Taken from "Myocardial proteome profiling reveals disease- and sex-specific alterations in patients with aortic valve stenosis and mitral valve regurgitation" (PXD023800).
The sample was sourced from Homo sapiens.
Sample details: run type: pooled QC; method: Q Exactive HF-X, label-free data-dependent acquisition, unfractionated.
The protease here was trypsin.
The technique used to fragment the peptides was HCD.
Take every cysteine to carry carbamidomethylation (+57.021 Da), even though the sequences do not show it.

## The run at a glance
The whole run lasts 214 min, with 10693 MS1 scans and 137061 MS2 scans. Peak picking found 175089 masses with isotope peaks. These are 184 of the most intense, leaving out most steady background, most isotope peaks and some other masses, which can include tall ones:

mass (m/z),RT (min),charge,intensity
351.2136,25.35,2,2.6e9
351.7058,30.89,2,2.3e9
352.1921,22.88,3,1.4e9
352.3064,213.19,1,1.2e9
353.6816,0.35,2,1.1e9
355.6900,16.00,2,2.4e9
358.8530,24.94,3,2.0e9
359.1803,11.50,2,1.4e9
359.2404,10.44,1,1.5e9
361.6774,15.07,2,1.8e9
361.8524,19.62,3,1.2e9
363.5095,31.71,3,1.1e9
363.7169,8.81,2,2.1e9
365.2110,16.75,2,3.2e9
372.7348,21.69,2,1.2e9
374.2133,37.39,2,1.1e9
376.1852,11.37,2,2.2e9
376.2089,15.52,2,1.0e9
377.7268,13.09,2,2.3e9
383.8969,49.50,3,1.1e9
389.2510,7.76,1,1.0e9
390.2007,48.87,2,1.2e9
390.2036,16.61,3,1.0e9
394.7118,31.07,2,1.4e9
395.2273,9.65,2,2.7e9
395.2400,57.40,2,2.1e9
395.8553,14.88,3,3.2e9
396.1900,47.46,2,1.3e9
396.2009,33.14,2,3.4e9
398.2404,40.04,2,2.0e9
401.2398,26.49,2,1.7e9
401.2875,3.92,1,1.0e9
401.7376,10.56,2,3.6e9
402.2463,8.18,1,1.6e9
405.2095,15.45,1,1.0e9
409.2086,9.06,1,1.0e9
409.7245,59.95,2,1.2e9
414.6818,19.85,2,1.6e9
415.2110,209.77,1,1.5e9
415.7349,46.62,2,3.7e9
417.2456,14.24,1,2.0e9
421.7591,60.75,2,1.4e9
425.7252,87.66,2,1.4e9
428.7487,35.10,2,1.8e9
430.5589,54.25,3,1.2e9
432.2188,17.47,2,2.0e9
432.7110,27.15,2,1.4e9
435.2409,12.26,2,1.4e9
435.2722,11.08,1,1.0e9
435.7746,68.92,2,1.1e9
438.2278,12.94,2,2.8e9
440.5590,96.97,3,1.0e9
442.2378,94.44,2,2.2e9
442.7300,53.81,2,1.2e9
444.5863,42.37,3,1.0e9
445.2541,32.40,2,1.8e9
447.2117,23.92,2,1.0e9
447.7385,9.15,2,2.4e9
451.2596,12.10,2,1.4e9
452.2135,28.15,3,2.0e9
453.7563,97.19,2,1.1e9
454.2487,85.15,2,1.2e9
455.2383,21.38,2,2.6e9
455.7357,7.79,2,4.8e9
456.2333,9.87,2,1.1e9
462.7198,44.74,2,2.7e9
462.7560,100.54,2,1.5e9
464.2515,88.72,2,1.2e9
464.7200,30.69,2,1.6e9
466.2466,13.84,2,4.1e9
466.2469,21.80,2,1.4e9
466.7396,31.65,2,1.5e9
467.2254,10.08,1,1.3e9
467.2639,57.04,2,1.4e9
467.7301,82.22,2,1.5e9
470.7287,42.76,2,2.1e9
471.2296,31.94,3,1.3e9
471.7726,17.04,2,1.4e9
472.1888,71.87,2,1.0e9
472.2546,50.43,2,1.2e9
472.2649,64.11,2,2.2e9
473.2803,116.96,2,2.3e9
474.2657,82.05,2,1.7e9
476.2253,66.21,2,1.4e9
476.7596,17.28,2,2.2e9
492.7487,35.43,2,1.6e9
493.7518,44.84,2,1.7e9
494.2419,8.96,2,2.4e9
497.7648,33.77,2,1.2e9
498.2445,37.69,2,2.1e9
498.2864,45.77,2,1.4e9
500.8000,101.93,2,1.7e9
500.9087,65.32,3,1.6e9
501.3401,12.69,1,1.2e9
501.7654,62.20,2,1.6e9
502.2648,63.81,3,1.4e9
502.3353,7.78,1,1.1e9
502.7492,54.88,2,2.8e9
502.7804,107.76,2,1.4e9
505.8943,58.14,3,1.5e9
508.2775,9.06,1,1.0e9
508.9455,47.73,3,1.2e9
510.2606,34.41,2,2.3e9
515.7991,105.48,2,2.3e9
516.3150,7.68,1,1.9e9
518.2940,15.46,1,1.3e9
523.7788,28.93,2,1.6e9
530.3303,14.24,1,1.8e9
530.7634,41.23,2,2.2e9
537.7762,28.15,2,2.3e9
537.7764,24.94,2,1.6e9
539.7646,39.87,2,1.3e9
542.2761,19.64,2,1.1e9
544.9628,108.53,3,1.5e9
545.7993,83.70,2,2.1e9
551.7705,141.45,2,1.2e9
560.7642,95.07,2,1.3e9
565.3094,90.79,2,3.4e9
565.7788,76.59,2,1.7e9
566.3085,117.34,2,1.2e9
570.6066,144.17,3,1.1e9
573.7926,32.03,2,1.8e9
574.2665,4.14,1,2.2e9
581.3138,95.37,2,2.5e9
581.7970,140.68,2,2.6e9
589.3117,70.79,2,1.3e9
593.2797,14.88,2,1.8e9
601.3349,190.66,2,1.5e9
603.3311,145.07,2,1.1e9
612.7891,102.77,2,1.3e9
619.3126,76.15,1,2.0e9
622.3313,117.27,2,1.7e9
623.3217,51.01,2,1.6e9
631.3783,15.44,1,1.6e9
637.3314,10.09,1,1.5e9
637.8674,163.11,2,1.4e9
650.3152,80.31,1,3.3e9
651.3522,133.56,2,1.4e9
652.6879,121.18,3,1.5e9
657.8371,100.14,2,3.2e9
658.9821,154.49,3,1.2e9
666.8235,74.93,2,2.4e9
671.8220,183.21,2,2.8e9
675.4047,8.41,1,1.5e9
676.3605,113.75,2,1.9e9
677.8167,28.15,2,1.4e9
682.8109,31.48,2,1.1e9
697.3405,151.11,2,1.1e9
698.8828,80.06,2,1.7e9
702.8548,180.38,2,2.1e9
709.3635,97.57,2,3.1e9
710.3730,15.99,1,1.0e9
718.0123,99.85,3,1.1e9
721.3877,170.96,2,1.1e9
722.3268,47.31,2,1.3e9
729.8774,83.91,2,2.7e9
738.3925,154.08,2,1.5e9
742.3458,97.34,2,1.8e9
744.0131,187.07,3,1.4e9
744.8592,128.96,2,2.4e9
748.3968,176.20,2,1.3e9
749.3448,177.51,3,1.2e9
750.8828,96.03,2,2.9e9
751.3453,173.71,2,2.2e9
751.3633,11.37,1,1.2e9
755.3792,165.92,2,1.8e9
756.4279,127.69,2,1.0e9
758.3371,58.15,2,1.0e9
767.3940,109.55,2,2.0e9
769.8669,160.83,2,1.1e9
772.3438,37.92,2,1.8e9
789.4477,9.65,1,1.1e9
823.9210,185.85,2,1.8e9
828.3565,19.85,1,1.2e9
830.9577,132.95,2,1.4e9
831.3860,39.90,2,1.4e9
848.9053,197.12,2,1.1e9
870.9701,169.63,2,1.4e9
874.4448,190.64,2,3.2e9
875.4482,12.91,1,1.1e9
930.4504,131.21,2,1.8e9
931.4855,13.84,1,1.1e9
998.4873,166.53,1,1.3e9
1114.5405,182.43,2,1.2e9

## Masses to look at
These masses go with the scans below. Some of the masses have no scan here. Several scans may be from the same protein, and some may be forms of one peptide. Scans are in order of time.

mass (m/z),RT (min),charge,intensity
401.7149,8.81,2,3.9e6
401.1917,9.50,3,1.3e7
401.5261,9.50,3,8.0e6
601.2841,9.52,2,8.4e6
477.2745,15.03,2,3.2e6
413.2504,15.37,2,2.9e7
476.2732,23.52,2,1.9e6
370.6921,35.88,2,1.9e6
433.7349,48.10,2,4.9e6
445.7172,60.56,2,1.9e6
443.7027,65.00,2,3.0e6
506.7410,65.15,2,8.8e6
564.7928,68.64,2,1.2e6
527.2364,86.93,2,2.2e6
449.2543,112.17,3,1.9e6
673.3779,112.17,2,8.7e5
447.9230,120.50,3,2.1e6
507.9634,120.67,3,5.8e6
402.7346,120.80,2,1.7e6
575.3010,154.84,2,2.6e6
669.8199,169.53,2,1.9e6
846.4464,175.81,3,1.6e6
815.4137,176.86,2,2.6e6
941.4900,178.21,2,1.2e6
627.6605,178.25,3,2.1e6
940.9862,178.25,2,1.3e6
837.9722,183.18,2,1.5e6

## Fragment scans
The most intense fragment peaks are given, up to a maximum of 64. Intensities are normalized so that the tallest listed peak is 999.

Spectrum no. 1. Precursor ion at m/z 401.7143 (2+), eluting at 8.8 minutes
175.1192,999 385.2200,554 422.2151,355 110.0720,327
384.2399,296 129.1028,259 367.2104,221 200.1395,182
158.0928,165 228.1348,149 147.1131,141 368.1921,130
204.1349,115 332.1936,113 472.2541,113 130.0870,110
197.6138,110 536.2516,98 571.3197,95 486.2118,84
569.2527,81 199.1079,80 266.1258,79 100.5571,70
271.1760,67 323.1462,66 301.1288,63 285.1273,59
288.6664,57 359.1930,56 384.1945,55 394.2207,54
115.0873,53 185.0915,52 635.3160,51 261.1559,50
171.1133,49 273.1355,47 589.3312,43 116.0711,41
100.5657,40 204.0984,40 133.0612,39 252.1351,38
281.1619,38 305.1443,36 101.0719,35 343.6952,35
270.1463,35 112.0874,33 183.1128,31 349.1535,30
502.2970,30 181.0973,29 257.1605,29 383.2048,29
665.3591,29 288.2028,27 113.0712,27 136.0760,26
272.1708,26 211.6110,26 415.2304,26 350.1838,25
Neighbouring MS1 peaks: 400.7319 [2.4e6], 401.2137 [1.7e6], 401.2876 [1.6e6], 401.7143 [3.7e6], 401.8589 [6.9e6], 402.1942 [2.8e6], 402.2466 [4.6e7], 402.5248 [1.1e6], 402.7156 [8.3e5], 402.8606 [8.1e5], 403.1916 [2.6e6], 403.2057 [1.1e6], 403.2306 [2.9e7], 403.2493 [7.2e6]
Assignments:
ion	m/z
H immonium	110.0720
y1-H2O	129.1028
y1	147.1131
y2	204.1349
y1-NH3	130.0870
b4	486.2118
b2	301.1288
a2	273.1355
y5	502.2970
y6	665.3591
Y immonium	136.0760
Peptide: HYANIGK [probable, 90%]
Source protein: Regulator of microtubule dynamics protein 2 (RMDN2, Q96LZ7)

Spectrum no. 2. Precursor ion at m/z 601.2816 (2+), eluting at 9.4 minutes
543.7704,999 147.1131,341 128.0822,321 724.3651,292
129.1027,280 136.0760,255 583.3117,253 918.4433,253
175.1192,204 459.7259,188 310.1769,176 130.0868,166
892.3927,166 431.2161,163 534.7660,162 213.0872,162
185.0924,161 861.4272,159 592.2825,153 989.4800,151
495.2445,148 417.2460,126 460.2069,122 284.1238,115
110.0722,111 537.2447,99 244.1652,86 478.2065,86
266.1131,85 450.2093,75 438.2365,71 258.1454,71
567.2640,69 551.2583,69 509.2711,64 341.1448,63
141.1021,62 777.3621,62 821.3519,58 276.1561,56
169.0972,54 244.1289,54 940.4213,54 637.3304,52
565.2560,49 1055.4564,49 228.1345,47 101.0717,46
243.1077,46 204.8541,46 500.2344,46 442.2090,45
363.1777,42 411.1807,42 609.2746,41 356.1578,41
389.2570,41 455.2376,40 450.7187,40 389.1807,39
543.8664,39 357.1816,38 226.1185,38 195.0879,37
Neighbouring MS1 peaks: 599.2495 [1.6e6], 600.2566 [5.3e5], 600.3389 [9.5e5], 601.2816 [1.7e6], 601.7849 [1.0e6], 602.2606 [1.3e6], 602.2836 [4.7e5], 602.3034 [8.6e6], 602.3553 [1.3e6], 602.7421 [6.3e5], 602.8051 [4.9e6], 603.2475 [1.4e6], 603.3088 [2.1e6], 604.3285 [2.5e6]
Assignments:
ion	m/z
y11(2+)	543.7704
y1	147.1131
y7	724.3651
y1-H2O	129.1027
Y immonium	136.0760
y9	918.4433
y9(2+)	459.7259
y2	310.1769
y1-NH3	130.0868
b10	892.3927
y8(2+)	431.2161
y11-H2O(2+)	534.7660
b2	213.0872
a2	185.0924
y8	861.4272
precursor-H2O(2+)	592.2825
y10	989.4800
y10(2+)	495.2445
b3	284.1238
H immonium	110.0722
b5	478.2065
b3-H2O	266.1131
a5	450.2093
y4	438.2365
y5	509.2711
b4	341.1448
PA-CO internal	141.1021
b9	821.3519
PA internal	169.0972
y6	637.3304
b11	1055.4564
Q immonium	101.0717
PAGH internal	363.1777
b9(2+)	411.1807
y9-H2O(2+)	450.7187
PAG internal	226.1185
GH internal	195.0879
Peptide: DPAGHSQAGAYK [confident, 99%]
Source protein: Isoform 2 of D-glutamate cyclase, mitochondrial (DGLUCY, Q7Z3D6-2) (or a close relative)

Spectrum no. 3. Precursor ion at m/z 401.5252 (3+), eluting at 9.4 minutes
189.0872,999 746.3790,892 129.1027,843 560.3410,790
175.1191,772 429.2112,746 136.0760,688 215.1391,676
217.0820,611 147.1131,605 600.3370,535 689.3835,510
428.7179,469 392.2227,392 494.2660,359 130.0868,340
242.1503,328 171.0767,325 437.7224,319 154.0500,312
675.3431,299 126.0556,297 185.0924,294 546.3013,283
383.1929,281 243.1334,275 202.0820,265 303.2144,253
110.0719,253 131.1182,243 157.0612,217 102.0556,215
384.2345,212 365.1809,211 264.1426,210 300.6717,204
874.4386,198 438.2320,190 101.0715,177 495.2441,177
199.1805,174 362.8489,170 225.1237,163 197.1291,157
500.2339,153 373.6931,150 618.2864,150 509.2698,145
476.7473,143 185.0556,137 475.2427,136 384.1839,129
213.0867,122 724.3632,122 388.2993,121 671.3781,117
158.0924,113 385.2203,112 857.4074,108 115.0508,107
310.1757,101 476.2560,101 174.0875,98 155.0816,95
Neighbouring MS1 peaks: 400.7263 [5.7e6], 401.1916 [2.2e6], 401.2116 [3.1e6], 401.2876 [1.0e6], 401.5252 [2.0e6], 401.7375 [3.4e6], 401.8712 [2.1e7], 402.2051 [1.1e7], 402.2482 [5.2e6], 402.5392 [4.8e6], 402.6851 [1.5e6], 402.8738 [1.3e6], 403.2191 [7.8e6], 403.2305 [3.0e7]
Assignments:
ion	m/z
y1-H2O	129.1027
Y immonium	136.0760
y1	147.1131
y1-NH3	130.0868
a2	185.0924
H immonium	110.0719
y4	438.2320
Q immonium	101.0715
y10(2+)	495.2441
y11(3+)	362.8489
y5	509.2698
b2	213.0867
y7	724.3632
y2	310.1757
Peptide: DPAGHSQAGAYK isolated at M+1 [probable, 90%]
Source protein: Isoform 2 of D-glutamate cyclase, mitochondrial (DGLUCY, Q7Z3D6-2) (or a close relative)

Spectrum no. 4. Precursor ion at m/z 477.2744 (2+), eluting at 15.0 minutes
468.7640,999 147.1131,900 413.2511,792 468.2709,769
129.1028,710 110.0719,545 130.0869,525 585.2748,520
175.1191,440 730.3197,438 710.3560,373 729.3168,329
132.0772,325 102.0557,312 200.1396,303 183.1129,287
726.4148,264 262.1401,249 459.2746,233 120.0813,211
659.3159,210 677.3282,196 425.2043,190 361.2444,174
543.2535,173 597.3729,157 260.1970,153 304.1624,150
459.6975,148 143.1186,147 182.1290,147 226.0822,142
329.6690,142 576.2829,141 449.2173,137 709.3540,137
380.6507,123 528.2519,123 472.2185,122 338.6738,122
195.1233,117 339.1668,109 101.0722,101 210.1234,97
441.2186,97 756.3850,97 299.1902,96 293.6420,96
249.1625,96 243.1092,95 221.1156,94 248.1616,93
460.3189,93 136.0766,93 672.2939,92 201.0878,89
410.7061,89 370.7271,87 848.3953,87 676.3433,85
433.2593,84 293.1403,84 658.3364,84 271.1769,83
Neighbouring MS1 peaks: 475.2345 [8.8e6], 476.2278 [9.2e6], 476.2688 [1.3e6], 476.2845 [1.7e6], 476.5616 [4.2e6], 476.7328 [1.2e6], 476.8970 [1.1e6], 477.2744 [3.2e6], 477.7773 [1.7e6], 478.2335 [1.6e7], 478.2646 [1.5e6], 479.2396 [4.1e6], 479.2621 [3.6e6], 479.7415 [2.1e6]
Assignments:
ion	m/z
precursor-NH3(2+)	468.7640
y1	147.1131
y7(2+)	413.2511
precursor-H2O(2+)	468.2709
y1-H2O	129.1028
H immonium	110.0719
y1-NH3	130.0869
E immonium	102.0557
a2	200.1396
y6	726.4148
b6-NH3	677.3282
y3	361.2444
y5	597.3729
y2	260.1970
b5-NH3	576.2829
b6-H2O(2+)	338.6738
b3-H2O	339.1668
a1	101.0722
b2-H2O	210.1234
y5(2+)	299.1902
y4	460.3189
b6-H2O	676.3433
Peptide: QVEHVTIK [confident, 99%]
Source protein: Laforin (EPM2A, O95278)

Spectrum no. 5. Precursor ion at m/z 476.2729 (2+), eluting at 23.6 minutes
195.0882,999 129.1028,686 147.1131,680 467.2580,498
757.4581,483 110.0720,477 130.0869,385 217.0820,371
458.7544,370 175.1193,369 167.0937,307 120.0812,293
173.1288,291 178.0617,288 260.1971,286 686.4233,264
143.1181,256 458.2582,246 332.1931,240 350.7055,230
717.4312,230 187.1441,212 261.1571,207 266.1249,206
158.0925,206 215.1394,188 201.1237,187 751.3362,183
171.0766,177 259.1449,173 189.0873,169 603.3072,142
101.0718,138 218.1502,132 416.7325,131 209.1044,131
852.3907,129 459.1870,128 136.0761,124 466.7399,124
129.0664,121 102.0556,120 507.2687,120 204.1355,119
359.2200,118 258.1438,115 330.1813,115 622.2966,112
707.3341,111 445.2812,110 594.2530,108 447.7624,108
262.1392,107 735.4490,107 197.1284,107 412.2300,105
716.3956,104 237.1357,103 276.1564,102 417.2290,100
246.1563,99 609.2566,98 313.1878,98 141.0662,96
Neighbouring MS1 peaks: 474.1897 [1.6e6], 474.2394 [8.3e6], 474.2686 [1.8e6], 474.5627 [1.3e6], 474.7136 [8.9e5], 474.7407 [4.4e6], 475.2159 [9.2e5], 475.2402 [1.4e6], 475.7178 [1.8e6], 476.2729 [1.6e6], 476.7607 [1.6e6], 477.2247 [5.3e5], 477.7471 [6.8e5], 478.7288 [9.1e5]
Assignments:
ion	m/z
b2	195.0882
y1-H2O	129.1028
y1	147.1131
y9	757.4581
H immonium	110.0720
y1-NH3	130.0869
a2	167.0937
y8	686.4233
y4	332.1931
y3	261.1571
b3	266.1249
b6	507.2687
y2	204.1355
y5	445.2812
y10(2+)	447.7624
AGAI internal	313.1878
Peptide: GHAGAIIAGGK [confident, 99%]
Source protein: Succinate--CoA ligase [ADP/GDP-forming] subunit alpha, mitochondrial (SUCLG1, P53597)

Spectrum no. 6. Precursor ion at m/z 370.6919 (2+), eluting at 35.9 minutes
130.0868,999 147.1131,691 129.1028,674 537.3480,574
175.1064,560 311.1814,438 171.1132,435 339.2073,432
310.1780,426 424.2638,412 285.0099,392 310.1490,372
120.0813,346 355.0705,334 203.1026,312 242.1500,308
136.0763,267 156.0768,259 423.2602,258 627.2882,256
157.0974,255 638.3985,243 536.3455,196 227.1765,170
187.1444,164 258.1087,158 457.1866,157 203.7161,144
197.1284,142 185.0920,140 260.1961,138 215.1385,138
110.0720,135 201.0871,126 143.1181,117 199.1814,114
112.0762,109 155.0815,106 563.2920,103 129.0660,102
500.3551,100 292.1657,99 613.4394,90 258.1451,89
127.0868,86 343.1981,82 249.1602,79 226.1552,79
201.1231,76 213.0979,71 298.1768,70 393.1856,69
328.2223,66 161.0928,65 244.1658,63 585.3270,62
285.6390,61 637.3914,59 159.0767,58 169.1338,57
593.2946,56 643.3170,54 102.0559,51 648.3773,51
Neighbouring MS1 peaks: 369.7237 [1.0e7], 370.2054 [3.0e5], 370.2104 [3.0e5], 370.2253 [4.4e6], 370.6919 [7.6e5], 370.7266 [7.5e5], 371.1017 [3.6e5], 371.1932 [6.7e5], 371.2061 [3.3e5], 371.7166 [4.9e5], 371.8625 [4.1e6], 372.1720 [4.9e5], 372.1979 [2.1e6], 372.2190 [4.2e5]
Assignments:
ion	m/z
b2	171.1132
y3	310.1490
y1	156.0768
y6	627.2882
y4	457.1866
H immonium	110.0720
a2	143.1181
y6-CH4SO	563.2920
y2	213.0979
y4-CH4SO	393.1856
y5(2+)	285.6390
Peptide: IGIM[Oxidation]PGH [probable, 90%]
Source protein: Succinate--CoA ligase [ADP/GDP-forming] subunit alpha, mitochondrial (SUCLG1, P53597)

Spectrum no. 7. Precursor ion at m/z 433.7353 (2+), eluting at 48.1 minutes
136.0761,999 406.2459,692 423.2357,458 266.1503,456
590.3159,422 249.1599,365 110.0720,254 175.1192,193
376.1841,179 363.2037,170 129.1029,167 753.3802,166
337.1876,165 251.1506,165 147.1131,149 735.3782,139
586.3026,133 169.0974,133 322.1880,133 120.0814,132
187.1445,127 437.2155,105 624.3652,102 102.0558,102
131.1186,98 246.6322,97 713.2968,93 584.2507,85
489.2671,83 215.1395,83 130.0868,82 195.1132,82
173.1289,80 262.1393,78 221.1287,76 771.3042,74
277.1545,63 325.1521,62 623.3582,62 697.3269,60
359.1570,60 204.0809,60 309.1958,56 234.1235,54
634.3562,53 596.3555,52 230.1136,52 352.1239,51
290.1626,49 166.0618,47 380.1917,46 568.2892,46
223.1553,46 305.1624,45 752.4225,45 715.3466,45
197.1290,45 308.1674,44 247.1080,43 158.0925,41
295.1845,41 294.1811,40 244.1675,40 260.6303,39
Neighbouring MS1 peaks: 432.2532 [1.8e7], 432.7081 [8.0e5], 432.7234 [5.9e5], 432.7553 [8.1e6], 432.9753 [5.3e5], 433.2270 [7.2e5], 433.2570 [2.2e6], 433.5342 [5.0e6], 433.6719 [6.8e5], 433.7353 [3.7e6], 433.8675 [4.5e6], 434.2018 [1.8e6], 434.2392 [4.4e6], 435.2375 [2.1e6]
Assignments:
ion	m/z
Y immonium	136.0761
y5	590.3159
a2	249.1599
y3	376.1841
y1-H2O	129.1029
y6	753.3802
y1	147.1131
y4	489.2671
y1-NH3	130.0868
y2	262.1393
b2	277.1545
y3-NH3	359.1570
Peptide: LYTLNDK [confident, 99%]
Source protein: Popeye domain-containing protein 2 (POPDC2, Q9HBU9)
Probably mixed in: LHEGM[Oxidation]EYTFR (3+, m/z 433.53): y1 175.1192, b2 251.1506, y2 322.1880, b3 380.1917, y3 423.2357, b4 437.2155, b5 584.2507, y4 586.3026, b6 713.2968, y5 715.3466

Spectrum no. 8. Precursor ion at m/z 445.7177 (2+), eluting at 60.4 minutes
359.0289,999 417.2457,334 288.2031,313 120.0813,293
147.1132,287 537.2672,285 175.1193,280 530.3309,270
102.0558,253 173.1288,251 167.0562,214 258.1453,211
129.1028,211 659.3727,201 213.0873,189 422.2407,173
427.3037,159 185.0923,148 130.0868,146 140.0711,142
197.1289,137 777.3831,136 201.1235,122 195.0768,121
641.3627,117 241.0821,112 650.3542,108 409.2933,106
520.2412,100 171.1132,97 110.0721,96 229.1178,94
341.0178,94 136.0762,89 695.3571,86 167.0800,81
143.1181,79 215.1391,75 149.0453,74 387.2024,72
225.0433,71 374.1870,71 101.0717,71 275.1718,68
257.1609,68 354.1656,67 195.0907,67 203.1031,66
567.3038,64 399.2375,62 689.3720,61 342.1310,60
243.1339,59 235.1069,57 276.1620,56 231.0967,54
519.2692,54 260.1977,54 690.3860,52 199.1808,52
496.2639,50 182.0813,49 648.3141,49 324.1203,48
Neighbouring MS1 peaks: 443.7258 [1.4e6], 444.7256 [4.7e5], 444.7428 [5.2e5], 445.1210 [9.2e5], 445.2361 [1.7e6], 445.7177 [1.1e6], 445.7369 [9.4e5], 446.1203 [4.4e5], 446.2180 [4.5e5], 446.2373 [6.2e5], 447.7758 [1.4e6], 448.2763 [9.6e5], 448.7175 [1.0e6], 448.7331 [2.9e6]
Assignments:
ion	m/z
F immonium	120.0813
y1	147.1132
y4	537.2672
E immonium	102.0558
y2-NH3	258.1453
y1-H2O	129.1028
a2	213.0873
y3	422.2407
y1-NH3	130.0868
b2	241.0821
y5	650.3542
y4-NH3	520.2412
Q immonium	101.0717
y2	275.1718
y2-H2O	257.1609
b3	354.1656
Peptide: E[Dehydrated]ELDFQK [possible, 45%]; EE[Dehydrated]LDFQK [possible, 45%]
The peaks do not settle the modification site.
Source protein: Prelamin-A/C (LMNA, P02545)

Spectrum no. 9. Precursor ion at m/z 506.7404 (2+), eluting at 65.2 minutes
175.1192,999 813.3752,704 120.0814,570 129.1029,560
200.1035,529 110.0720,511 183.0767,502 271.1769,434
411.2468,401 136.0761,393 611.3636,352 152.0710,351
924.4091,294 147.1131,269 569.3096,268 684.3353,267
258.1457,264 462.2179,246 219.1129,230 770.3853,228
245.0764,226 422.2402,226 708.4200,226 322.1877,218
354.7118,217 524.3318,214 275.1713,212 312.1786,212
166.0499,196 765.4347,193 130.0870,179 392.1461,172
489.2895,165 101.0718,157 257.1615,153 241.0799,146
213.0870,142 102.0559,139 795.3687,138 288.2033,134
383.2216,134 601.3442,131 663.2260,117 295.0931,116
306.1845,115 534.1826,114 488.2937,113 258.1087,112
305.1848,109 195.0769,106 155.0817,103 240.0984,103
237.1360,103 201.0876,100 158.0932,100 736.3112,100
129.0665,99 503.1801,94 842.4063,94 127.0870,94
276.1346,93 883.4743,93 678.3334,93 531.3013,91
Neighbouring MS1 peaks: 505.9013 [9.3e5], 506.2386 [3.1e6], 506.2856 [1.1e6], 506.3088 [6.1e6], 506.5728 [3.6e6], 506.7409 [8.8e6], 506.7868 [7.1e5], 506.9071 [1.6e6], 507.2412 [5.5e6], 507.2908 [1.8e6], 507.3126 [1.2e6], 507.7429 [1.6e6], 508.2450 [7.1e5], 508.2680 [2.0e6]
Assignments:
ion	m/z
y6	813.3752
F immonium	120.0814
y1-H2O	129.1029
b2	200.1035
b2-NH3	183.0767
y7-NH3	924.4091
y1	147.1131
y4	569.3096
y5	684.3353
y2-NH3	258.1457
y7-H2O(2+)	462.2179
y3	422.2402
y2	275.1713
y1-NH3	130.0870
EDF internal	392.1461
Q immonium	101.0718
y2-H2O	257.1615
E immonium	102.0559
y6-H2O	795.3687
Peptide: AQEDFFQK [confident, 99%]
Source protein: Laforin (EPM2A, O95278)
Probably mixed in: QEYDESGPSIVHR (3+, m/z 506.24): y1 175.1192, b2 258.1087, y2 312.1786, y3 411.2468, y4 524.3318, y5 611.3636, y6 708.4200, y7 765.4347

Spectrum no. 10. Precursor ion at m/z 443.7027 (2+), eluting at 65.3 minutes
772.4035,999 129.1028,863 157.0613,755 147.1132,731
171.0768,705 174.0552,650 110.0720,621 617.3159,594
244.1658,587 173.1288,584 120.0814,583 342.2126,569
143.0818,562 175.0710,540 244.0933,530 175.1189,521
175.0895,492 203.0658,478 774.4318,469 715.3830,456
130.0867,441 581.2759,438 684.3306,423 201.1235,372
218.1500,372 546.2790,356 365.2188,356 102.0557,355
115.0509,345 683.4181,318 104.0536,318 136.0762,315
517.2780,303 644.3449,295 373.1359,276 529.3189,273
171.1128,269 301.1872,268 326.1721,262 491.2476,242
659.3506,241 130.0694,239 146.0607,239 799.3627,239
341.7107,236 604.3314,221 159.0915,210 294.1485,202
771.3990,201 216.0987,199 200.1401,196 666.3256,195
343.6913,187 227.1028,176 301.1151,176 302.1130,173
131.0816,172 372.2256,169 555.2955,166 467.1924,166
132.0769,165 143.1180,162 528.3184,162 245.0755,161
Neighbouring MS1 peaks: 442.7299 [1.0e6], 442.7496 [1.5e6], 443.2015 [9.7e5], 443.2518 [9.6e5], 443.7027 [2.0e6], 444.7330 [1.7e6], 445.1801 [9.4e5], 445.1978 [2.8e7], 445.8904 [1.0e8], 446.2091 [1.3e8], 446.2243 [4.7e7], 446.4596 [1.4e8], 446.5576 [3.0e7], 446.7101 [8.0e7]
Assignments: nothing assigned
Peptide: unidentified

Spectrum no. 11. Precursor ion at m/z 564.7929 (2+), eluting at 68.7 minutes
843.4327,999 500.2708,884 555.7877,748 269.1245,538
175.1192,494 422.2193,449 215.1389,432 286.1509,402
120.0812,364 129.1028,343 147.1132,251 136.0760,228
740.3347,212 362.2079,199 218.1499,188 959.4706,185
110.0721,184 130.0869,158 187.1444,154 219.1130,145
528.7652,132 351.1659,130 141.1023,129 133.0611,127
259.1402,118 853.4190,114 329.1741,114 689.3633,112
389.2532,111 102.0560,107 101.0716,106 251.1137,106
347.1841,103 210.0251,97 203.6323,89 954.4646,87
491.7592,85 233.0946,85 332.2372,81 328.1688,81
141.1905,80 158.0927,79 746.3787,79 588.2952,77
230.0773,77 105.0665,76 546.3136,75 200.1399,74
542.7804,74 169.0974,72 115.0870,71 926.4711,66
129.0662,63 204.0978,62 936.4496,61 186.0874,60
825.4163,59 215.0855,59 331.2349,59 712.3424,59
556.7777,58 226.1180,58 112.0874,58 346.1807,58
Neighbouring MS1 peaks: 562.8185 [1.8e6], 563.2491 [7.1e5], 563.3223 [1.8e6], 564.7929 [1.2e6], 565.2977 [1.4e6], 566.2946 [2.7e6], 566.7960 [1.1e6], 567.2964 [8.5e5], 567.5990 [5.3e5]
Assignments:
ion	m/z
y8	843.4327
y9(2+)	500.2708
precursor-H2O(2+)	555.7877
b2-NH3	269.1245
y1	175.1192
y8(2+)	422.2193
IT internal	215.1389
b2	286.1509
b7	740.3347
IT-CO internal	187.1444
y2-NH3	259.1402
b8	853.4190
y6	689.3633
y3	389.2532
a1	102.0560
b9	954.4646
y9-NH3(2+)	491.7592
y1-NH3	158.0927
y7	746.3787
a9	926.4711
b9-H2O	936.4496
y8-H2O	825.4163
a7	712.3424
R-NH3 immonium	112.0874
Peptide: ERPGGNEITR [confident, 99%]
Source protein: Fibrinogen alpha chain (FGA, P02671)

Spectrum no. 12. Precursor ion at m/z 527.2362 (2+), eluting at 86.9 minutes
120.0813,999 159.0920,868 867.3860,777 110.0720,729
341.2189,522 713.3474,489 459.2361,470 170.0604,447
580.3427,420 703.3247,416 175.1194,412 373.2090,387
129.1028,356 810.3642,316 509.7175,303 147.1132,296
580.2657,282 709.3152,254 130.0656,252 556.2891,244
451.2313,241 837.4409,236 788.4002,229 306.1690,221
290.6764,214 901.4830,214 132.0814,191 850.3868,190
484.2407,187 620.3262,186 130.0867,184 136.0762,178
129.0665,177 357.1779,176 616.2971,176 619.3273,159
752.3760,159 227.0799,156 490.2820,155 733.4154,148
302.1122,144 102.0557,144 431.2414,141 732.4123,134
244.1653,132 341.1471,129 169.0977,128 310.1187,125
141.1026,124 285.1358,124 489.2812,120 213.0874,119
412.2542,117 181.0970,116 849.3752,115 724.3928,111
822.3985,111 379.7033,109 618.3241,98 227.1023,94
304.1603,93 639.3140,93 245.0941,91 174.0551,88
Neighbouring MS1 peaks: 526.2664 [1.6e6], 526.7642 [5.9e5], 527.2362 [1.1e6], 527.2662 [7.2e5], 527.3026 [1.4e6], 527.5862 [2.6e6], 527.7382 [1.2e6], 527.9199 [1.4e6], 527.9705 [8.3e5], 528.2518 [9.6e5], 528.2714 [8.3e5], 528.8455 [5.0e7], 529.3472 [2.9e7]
Assignments:
ion	m/z
F immonium	120.0813
W immonium	159.0920
y7	867.3860
y1	175.1194
y6	810.3642
y5	709.3152
y3	451.2313
E immonium	102.0557
y7-H2O	849.3752
y2	304.1603
Peptide: WGTEEFER [confident, 99%]
Source protein: Cytochrome b-c1 complex subunit 8 (UQCRQ, O14949)

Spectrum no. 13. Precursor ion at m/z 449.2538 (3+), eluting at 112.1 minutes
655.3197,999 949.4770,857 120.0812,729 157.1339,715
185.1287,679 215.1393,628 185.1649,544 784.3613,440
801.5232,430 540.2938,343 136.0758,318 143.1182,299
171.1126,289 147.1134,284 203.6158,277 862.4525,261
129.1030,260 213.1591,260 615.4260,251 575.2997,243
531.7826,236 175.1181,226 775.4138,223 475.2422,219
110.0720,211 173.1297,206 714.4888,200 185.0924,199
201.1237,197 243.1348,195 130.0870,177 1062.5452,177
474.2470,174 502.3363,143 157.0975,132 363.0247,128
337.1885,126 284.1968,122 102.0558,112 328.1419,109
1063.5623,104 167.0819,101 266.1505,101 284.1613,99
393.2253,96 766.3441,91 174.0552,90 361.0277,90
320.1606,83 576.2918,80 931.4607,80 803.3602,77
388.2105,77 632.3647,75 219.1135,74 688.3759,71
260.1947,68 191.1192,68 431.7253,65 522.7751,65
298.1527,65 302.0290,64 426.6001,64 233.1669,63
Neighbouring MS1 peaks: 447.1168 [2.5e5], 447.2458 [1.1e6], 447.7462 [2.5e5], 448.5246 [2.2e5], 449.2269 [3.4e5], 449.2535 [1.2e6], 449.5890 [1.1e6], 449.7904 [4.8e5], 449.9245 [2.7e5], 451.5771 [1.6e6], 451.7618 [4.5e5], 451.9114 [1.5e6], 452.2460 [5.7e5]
Assignments:
ion	m/z
y8	949.4770
a2	157.1339
b2	185.1287
y1	147.1134
y7	862.4525
y1-H2O	129.1030
y4	575.2997
y9(2+)	531.7826
y6	775.4138
y8(2+)	475.2422
H immonium	110.0720
y1-NH3	130.0870
y3	474.2470
y2	337.1885
b3	284.1968
y2-NH3	320.1606
y8-H2O	931.4607
y6(2+)	388.2105
y5	688.3759
y7(2+)	431.7253
y9-H2O(2+)	522.7751
Peptide: LAVLSSSLTHW[Trp->Kynurenin]K [probable, 90%]
Source protein: Ragulator complex protein LAMTOR1 (LAMTOR1, Q6IAA8)

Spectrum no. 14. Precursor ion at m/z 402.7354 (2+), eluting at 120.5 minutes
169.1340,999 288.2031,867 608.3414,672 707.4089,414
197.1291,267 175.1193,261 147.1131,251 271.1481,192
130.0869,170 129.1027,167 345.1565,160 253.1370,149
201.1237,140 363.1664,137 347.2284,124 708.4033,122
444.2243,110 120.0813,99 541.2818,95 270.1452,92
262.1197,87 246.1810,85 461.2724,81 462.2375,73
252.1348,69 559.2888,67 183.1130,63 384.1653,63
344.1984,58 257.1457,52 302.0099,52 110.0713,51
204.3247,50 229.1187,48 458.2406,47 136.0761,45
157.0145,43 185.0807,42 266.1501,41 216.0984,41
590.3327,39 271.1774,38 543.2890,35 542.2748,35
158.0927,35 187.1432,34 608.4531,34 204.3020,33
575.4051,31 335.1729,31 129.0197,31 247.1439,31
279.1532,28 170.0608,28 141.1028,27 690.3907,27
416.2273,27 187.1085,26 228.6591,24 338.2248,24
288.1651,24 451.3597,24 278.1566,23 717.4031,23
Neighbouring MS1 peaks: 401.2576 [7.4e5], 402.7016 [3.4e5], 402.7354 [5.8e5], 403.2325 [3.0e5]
Assignments:
ion	m/z
a2	169.1340
y5	608.3414
y6	707.4089
b2	197.1291
y1	147.1131
y1-NH3	130.0869
y1-H2O	129.1027
FNT-H2O internal	345.1565
TV internal	201.1237
FNT internal	363.1664
y3	347.2284
F immonium	120.0813
b5-H2O	541.2818
FN internal	262.1197
y2	246.1810
y4	461.2724
VFNT internal	462.2375
b5	559.2888
TV-H2O internal	183.1130
b3	344.1984
b4	458.2406
NT internal	216.0984
y5-H2O	590.3327
VF internal	247.1439
Peptide: PVFNTVK [confident, 99%]
Source protein: Succinate--CoA ligase [ADP/GDP-forming] subunit alpha, mitochondrial (SUCLG1, P53597)

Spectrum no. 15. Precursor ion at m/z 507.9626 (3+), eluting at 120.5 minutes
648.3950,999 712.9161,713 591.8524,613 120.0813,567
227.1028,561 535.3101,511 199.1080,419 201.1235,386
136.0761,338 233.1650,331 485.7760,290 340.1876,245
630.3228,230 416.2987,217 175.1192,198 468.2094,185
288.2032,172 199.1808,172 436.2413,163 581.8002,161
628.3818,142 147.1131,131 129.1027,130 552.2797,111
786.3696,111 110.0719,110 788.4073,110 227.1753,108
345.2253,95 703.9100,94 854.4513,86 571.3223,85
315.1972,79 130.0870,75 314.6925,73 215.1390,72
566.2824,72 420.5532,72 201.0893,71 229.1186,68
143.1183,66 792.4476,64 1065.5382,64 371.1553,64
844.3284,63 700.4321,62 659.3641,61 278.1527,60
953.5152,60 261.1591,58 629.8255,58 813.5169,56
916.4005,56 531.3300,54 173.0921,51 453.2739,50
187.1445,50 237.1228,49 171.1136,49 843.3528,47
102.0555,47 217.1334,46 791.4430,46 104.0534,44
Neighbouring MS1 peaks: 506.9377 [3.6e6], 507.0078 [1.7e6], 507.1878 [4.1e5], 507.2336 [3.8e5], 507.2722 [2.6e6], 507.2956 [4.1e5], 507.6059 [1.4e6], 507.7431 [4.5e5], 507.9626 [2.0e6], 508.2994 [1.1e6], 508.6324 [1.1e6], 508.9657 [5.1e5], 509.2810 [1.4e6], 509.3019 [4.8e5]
Assignments:
ion	m/z
y12(2+)	648.3950
y13(2+)	712.9161
y11(2+)	591.8524
b2	227.1028
y10(2+)	535.3101
a2	199.1080
y9(2+)	485.7760
b3	340.1876
y1	175.1192
LL-CO internal	199.1808
y8(2+)	436.2413
LL internal	227.1753
y3	345.2253
y13-H2O(2+)	703.9100
y8-NH3	854.4513
y5	571.3223
LG-CO internal	143.1183
y9-NH3	953.5152
b4	453.2739
LG internal	171.1136
E immonium	102.0555
Peptide: PELLVVGSRPELGR [confident, 99%]
Source protein: Laforin (EPM2A, O95278)

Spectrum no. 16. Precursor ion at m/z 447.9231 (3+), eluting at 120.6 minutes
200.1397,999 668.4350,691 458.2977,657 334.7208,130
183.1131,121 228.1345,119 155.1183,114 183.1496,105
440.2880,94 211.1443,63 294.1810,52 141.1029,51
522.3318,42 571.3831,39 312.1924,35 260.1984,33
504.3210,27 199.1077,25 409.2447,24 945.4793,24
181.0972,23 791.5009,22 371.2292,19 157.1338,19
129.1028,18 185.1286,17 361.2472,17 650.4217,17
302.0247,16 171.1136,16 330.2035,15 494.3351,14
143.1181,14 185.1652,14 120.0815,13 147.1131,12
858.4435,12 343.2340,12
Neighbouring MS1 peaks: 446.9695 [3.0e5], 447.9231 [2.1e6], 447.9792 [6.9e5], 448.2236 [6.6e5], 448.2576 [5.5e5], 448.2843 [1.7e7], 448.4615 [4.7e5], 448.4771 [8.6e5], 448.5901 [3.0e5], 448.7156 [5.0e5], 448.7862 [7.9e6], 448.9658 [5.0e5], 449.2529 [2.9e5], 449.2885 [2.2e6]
Against scan 13, this peptide measures about 3.99 Da lighter. The peaks in common include scan 13's b2 and y1. Moved by the same mass: that scan's y7 to 858.4435, y8 to 945.4793.
Assignments:
ion	m/z
y8	945.4793
a2	157.1338
y1-H2O	129.1028
b2	185.1286
y1	147.1131
y7	858.4435
Peptide: LAVLSSSLTHWK [probable, 90%]
Source protein: Ragulator complex protein LAMTOR1 (LAMTOR1, Q6IAA8)
Probably mixed in: NIPIPTLK (2+, m/z 448.28): b2 228.1345, y2 260.1984, y3 361.2472, y4 458.2977, y5 571.3831, y6 668.4350

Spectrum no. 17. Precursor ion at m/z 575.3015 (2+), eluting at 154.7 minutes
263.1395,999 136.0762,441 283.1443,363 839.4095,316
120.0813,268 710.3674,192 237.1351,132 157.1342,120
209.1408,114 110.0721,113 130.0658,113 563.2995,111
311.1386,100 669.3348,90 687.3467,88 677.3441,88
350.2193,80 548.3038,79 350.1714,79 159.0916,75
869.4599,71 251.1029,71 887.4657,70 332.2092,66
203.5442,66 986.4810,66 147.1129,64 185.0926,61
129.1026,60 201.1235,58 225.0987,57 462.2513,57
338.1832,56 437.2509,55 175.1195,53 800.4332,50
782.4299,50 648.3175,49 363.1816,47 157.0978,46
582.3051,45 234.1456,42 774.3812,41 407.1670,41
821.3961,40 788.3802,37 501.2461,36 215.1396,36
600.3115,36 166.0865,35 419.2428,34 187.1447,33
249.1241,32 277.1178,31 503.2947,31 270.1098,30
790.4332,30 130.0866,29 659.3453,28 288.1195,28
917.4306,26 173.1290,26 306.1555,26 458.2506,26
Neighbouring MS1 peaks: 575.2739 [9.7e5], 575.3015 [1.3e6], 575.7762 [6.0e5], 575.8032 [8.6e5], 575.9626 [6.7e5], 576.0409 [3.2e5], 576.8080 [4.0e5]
Assignments:
ion	m/z
y2	263.1395
Y immonium	136.0762
F immonium	120.0813
b2	237.1351
a2	209.1408
H immonium	110.0721
b6-H2O	669.3348
b6	687.3467
b3	350.2193
y3	350.1714
b8-H2O	869.4599
SY internal	251.1029
b8	887.4657
b3-H2O	332.2092
SP internal	185.0926
IS internal	201.1235
b4	437.2509
b7	800.4332
SP-CO internal	157.0978
b5-H2O	582.3051
b5	600.3115
y1	166.0865
b4-H2O	419.2428
IS-CO internal	173.1290
Peptide: HVISYSLSPF [confident, 99%]
Source protein: Cytochrome b-c1 complex subunit 8 (UQCRQ, O14949)

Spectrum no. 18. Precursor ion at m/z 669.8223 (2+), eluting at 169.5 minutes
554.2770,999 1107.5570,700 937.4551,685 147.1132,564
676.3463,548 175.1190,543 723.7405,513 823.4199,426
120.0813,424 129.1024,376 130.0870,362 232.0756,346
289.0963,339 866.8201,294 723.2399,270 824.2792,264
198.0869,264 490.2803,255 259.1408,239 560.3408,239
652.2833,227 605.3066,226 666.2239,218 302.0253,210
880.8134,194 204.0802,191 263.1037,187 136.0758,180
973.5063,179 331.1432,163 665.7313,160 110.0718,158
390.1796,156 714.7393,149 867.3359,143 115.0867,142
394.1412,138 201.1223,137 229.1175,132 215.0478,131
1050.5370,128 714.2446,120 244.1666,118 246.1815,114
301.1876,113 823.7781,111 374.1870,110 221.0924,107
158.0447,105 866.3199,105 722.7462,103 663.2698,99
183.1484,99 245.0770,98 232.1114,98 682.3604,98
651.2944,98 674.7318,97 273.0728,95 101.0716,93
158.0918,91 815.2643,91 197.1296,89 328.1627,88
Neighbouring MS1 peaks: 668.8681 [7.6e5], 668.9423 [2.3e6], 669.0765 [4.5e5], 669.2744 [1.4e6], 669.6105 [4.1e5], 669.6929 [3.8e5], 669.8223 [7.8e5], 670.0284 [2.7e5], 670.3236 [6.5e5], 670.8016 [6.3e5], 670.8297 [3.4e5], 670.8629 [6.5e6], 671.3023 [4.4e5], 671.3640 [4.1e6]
Assignments:
ion	m/z
y10(2+)	554.2770
y10	1107.5570
y8	937.4551
y6	676.3463
y1	175.1190
y7	823.4199
F immonium	120.0813
b2	232.0756
b3	289.0963
y4	490.2803
y5	605.3066
a2	204.0802
CGL internal	331.1432
DL-CO internal	201.1223
DL internal	229.1175
y9	1050.5370
y1-NH3	158.0918
Peptide: ACGLNFADLMAR [confident, 99%]
Source protein: Synaptic vesicle membrane protein VAT-1 homolog (VAT1, Q99536)

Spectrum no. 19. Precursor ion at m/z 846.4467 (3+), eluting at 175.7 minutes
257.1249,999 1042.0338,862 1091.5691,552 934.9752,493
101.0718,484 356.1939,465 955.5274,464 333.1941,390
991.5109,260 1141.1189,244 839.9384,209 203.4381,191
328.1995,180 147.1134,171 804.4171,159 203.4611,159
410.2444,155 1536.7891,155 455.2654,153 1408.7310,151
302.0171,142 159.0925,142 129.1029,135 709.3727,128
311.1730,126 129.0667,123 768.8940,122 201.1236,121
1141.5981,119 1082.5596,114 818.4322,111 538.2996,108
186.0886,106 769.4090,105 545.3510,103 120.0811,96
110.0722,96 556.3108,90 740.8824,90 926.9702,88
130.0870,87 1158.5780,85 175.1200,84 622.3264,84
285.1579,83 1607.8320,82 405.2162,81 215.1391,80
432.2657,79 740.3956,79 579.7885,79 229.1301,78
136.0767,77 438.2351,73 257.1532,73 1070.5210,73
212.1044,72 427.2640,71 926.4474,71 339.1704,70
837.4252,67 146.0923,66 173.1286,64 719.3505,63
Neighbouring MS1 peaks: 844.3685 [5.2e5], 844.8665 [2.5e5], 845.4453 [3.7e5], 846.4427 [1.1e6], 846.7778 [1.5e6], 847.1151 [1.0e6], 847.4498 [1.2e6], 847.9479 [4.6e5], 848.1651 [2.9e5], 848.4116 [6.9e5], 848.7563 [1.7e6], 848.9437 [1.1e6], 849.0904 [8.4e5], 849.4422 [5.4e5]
Assignments:
ion	m/z
b3	257.1249
y20(2+)	1042.0338
y21(2+)	1091.5691
y18(2+)	934.9752
a2	101.0718
b4	356.1939
y8	955.5274
y2	333.1941
y19(2+)	991.5109
y22(2+)	1141.1189
y17(2+)	839.9384
a4	328.1995
y1	147.1134
y16(2+)	804.4171
y15	1536.7891
b5	455.2654
y13	1408.7310
W immonium	159.0925
y1-H2O	129.1029
b2	129.0667
y15(2+)	768.8940
VT internal	201.1236
y21-H2O(2+)	1082.5596
b6-H2O	538.2996
GQ internal	186.0886
y4	545.3510
H immonium	110.0722
b6	556.3108
y1-NH3	130.0870
GQV internal	285.1579
y16	1607.8320
TIW[Trp->Kynurenin] internal	405.2162
TI internal	215.1391
y3	432.2657
y14(2+)	740.3956
a3	229.1301
b5-NH3	438.2351
y18-NH3(2+)	926.4474
b4-NH3	339.1704
VT-CO internal	173.1286
Peptide: AGQVVTIW[Trp->Kynurenin]AAGAGATHSPPTDLVWK [probable, 90%]
Source protein: Prelamin-A/C (LMNA, P02545)

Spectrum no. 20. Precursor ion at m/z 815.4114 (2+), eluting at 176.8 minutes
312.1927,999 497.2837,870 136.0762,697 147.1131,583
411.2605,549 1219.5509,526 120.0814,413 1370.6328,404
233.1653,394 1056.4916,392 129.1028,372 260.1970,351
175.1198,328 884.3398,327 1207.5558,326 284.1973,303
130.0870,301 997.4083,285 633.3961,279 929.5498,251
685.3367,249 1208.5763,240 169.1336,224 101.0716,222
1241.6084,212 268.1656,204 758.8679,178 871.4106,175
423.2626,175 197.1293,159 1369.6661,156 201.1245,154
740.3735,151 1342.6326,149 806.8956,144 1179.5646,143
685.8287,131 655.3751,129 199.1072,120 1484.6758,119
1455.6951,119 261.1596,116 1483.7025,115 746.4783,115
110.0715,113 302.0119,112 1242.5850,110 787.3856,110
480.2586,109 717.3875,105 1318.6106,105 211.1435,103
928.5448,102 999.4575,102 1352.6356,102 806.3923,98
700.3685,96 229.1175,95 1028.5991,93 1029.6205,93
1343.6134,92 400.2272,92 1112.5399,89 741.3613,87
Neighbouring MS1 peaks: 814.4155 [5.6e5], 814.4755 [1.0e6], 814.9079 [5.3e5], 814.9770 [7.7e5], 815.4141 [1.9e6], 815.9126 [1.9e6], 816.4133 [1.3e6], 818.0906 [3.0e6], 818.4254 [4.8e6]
Assignments:
ion	m/z
Y immonium	136.0762
y1	147.1131
F immonium	120.0814
b11	1370.6328
a2	233.1653
y1-H2O	129.1028
y2	260.1970
b7	884.3398
b10	1207.5558
y1-NH3	130.0870
b8	997.4083
y5	633.3961
y11(2+)	685.3367
Q immonium	101.0716
y10	1241.6084
y12(2+)	758.8679
y3	423.2626
y11	1369.6661
DI-CO internal	201.1245
a11	1342.6326
precursor-NH3(2+)	806.8956
a10	1179.5646
b2	261.1596
b12	1483.7025
y6	746.4783
IP internal	211.1435
b11-H2O	1352.6356
precursor-H2O(2+)	806.3923
DI internal	229.1175
y9	1112.5399
Peptide: LFQEDNDIPLYLK with a sodium ion in place of a proton (+21.982 Da) (unlocalised) [probable, 90%]
Source protein: Cytochrome c oxidase subunit 7A1, mitochondrial (COX7A1, P24310)

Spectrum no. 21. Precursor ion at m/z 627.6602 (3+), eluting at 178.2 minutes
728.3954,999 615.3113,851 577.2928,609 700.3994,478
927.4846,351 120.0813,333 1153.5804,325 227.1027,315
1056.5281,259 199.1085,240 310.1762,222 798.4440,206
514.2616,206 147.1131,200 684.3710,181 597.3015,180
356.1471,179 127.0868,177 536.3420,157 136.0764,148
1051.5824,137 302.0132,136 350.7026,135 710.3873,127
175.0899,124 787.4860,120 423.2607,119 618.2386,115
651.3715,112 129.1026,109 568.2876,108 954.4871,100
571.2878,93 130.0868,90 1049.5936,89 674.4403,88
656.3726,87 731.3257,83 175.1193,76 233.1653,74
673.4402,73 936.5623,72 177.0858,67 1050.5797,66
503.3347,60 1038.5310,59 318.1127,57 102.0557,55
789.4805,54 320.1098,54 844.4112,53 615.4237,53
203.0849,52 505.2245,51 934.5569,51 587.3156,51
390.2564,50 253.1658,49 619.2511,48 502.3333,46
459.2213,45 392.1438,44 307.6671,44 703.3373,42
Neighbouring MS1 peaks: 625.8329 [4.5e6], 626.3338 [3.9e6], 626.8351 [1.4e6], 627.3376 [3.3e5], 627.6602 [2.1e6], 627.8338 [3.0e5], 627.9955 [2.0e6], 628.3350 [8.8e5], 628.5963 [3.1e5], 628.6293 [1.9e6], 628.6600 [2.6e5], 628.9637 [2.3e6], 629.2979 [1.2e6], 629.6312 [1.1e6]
Assignments:
ion	m/z
b6	728.3954
b5	615.3113
y9(2+)	577.2928
a6	700.3994
y7	927.4846
F immonium	120.0813
y9	1153.5804
PE internal	227.1027
y8	1056.5281
PE-CO internal	199.1085
y2	310.1762
y6	798.4440
b4	514.2616
y1	147.1131
b5-H2O	597.3015
PEE internal	356.1471
b2-NH3(2+)	127.0868
y4	536.3420
Y immonium	136.0764
b6-H2O	710.3873
y3	423.2607
PEEFD internal	618.2386
y5	651.3715
y1-H2O	129.1026
y9-H2O(2+)	568.2876
b8	954.4871
y1-NH3	130.0868
PEEFDL internal	731.3257
E immonium	102.0557
a5	587.3156
b2-NH3	253.1658
EFD internal	392.1438
Peptide: LREDTLPEEFDLLYK [confident, 99%]
Source protein: Popeye domain-containing protein 2 (POPDC2, Q9HBU9)

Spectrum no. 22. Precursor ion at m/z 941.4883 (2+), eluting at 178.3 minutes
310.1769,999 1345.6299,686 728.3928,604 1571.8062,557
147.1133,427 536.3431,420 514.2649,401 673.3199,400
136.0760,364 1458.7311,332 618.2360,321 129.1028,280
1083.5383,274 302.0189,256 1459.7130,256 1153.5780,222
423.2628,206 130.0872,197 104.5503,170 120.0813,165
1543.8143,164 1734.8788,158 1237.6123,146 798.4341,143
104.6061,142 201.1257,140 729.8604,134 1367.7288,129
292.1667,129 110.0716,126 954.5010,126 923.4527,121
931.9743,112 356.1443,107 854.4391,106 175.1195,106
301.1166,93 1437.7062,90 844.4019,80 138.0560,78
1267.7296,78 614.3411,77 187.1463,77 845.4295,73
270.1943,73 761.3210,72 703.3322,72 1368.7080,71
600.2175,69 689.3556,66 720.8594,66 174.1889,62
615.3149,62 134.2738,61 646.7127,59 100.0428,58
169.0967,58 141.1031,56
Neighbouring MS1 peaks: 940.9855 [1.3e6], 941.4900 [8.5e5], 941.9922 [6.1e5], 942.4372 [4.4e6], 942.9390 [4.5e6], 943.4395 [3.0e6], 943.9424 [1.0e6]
Assignments:
ion	m/z
y2	310.1769
b11	1345.6299
b6	728.3928
b13	1571.8062
y1	147.1133
y4	536.3431
b4	514.2649
b11(2+)	673.3199
Y immonium	136.0760
b12	1458.7311
y1-H2O	129.1028
b9	1083.5383
y9	1153.5780
y3	423.2628
y1-NH3	130.0872
F immonium	120.0813
a13	1543.8143
b14	1734.8788
y6	798.4341
b12(2+)	729.8604
y11	1367.7288
y2-H2O	292.1667
b8	954.5010
precursor-H2O(2+)	931.9743
PEE internal	356.1443
b2	270.1943
b12-H2O(2+)	720.8594
b5	615.3149
Peptide: LREDTLPEEFDLLYK isolated at M+1 [confident, 99%]
Source protein: Popeye domain-containing protein 2 (POPDC2, Q9HBU9)

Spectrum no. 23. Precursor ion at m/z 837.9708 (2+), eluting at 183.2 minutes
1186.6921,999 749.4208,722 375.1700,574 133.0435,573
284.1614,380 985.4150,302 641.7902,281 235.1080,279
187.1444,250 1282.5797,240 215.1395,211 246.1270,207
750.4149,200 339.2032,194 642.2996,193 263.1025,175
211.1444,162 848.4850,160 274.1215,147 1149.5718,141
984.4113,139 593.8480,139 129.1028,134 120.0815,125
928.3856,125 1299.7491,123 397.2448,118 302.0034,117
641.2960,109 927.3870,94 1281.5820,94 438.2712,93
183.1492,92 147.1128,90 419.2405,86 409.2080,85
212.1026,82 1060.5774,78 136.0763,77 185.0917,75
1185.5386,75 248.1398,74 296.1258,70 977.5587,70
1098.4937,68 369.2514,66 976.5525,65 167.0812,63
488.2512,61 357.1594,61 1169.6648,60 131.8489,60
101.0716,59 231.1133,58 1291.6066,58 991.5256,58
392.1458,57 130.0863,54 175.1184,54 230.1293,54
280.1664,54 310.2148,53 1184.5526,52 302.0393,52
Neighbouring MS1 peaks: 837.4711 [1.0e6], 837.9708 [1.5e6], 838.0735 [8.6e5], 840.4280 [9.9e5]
Assignments:
ion	m/z
y10	1186.6921
y6	749.4208
b3	375.1700
C(cam) immonium	133.0435
a2	187.1444
b2	215.1395
PLQ internal	339.2032
y7	848.4850
y10(2+)	593.8480
y1-H2O	129.1028
y11	1299.7491
PLQV internal	438.2712
y1	147.1128
Y immonium	136.0763
y8 isotope	977.5587
y8	976.5525
b4	488.2512
b3-H2O	357.1594
y10-NH3	1169.6648
Q immonium	101.0716
y1-NH3	130.0863
VPL internal	310.2148
Peptide: TLCLPLQVPLQTYK isolated at M+1 [confident, 99%]
Source protein: Popeye domain-containing protein 2 (POPDC2, Q9HBU9)

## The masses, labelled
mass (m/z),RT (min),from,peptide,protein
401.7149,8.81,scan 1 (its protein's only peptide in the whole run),HYANIGK,RMDN2 (rests on one peptide)
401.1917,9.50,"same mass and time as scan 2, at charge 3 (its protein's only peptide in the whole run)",DPAGHSQAGAYK,DGLUCY (or a close relative) (rests on one peptide)
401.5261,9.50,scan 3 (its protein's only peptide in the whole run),DPAGHSQAGAYK isolated at M+1,DGLUCY (or a close relative) (rests on one peptide)
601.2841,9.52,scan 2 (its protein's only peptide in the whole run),DPAGHSQAGAYK,DGLUCY (or a close relative) (rests on one peptide)
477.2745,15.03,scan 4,QVEHVTIK,EPM2A
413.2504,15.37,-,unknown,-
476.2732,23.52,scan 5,GHAGAIIAGGK,SUCLG1
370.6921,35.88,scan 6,IGIM[Oxidation]PGH,SUCLG1
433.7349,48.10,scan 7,LYTLNDK,POPDC2
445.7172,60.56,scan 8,E[Dehydrated]ELDFQK (site uncertain),LMNA
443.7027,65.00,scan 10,unknown,-
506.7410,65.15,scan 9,AQEDFFQK,EPM2A
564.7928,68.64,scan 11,ERPGGNEITR,FGA
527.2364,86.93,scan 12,WGTEEFER,UQCRQ
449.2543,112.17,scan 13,LAVLSSSLTHW[Trp->Kynurenin]K,LAMTOR1
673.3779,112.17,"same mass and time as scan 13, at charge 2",LAVLSSSLTHW[Trp->Kynurenin]K,LAMTOR1
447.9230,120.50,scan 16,LAVLSSSLTHWK,LAMTOR1
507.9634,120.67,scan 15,PELLVVGSRPELGR,EPM2A
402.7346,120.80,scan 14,PVFNTVK,SUCLG1
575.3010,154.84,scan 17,HVISYSLSPF,UQCRQ
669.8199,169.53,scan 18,ACGLNFADLMAR,VAT1
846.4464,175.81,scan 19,AGQVVTIW[Trp->Kynurenin]AAGAGATHSPPTDLVWK,LMNA
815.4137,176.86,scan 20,"LFQEDNDIPLYLK, carrying a sodium ion in place of a proton (+21.982 Da) at an undetermined site",COX7A1
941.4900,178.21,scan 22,LREDTLPEEFDLLYK isolated at M+1,POPDC2
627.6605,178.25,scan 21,LREDTLPEEFDLLYK,POPDC2
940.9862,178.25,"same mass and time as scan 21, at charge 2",LREDTLPEEFDLLYK,POPDC2
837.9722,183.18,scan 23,TLCLPLQVPLQTYK isolated at M+1,POPDC2

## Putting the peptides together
- Scans 4, 9 and 15: 3 peptides of Laforin (EPM2A, O95278). These scans cover residues 18-31, 172-179 and 313-320 of its 331 residues.
- Scans 5, 6 and 14: 3 peptides of Succinate--CoA ligase [ADP/GDP-forming] subunit alpha, mitochondrial (SUCLG1, P53597). These scans cover residues 99-105, 183-189 and 298-308 of its 346 residues.
- Scans 7, 21, 22 and 23: 3 peptides of Popeye domain-containing protein 2 (POPDC2, Q9HBU9). These scans cover residues 99-127 and 245-251 of its 364 residues.
- Scans 8 and 19: 2 peptides of Prelamin-A/C (LMNA, P02545). These scans cover residues 202-208 and 491-515 of its 664 residues.
- Scans 12 and 17: 2 peptides of Cytochrome b-c1 complex subunit 8 (UQCRQ, O14949). These scans cover residues 13-22 and 62-69 of its 82 residues.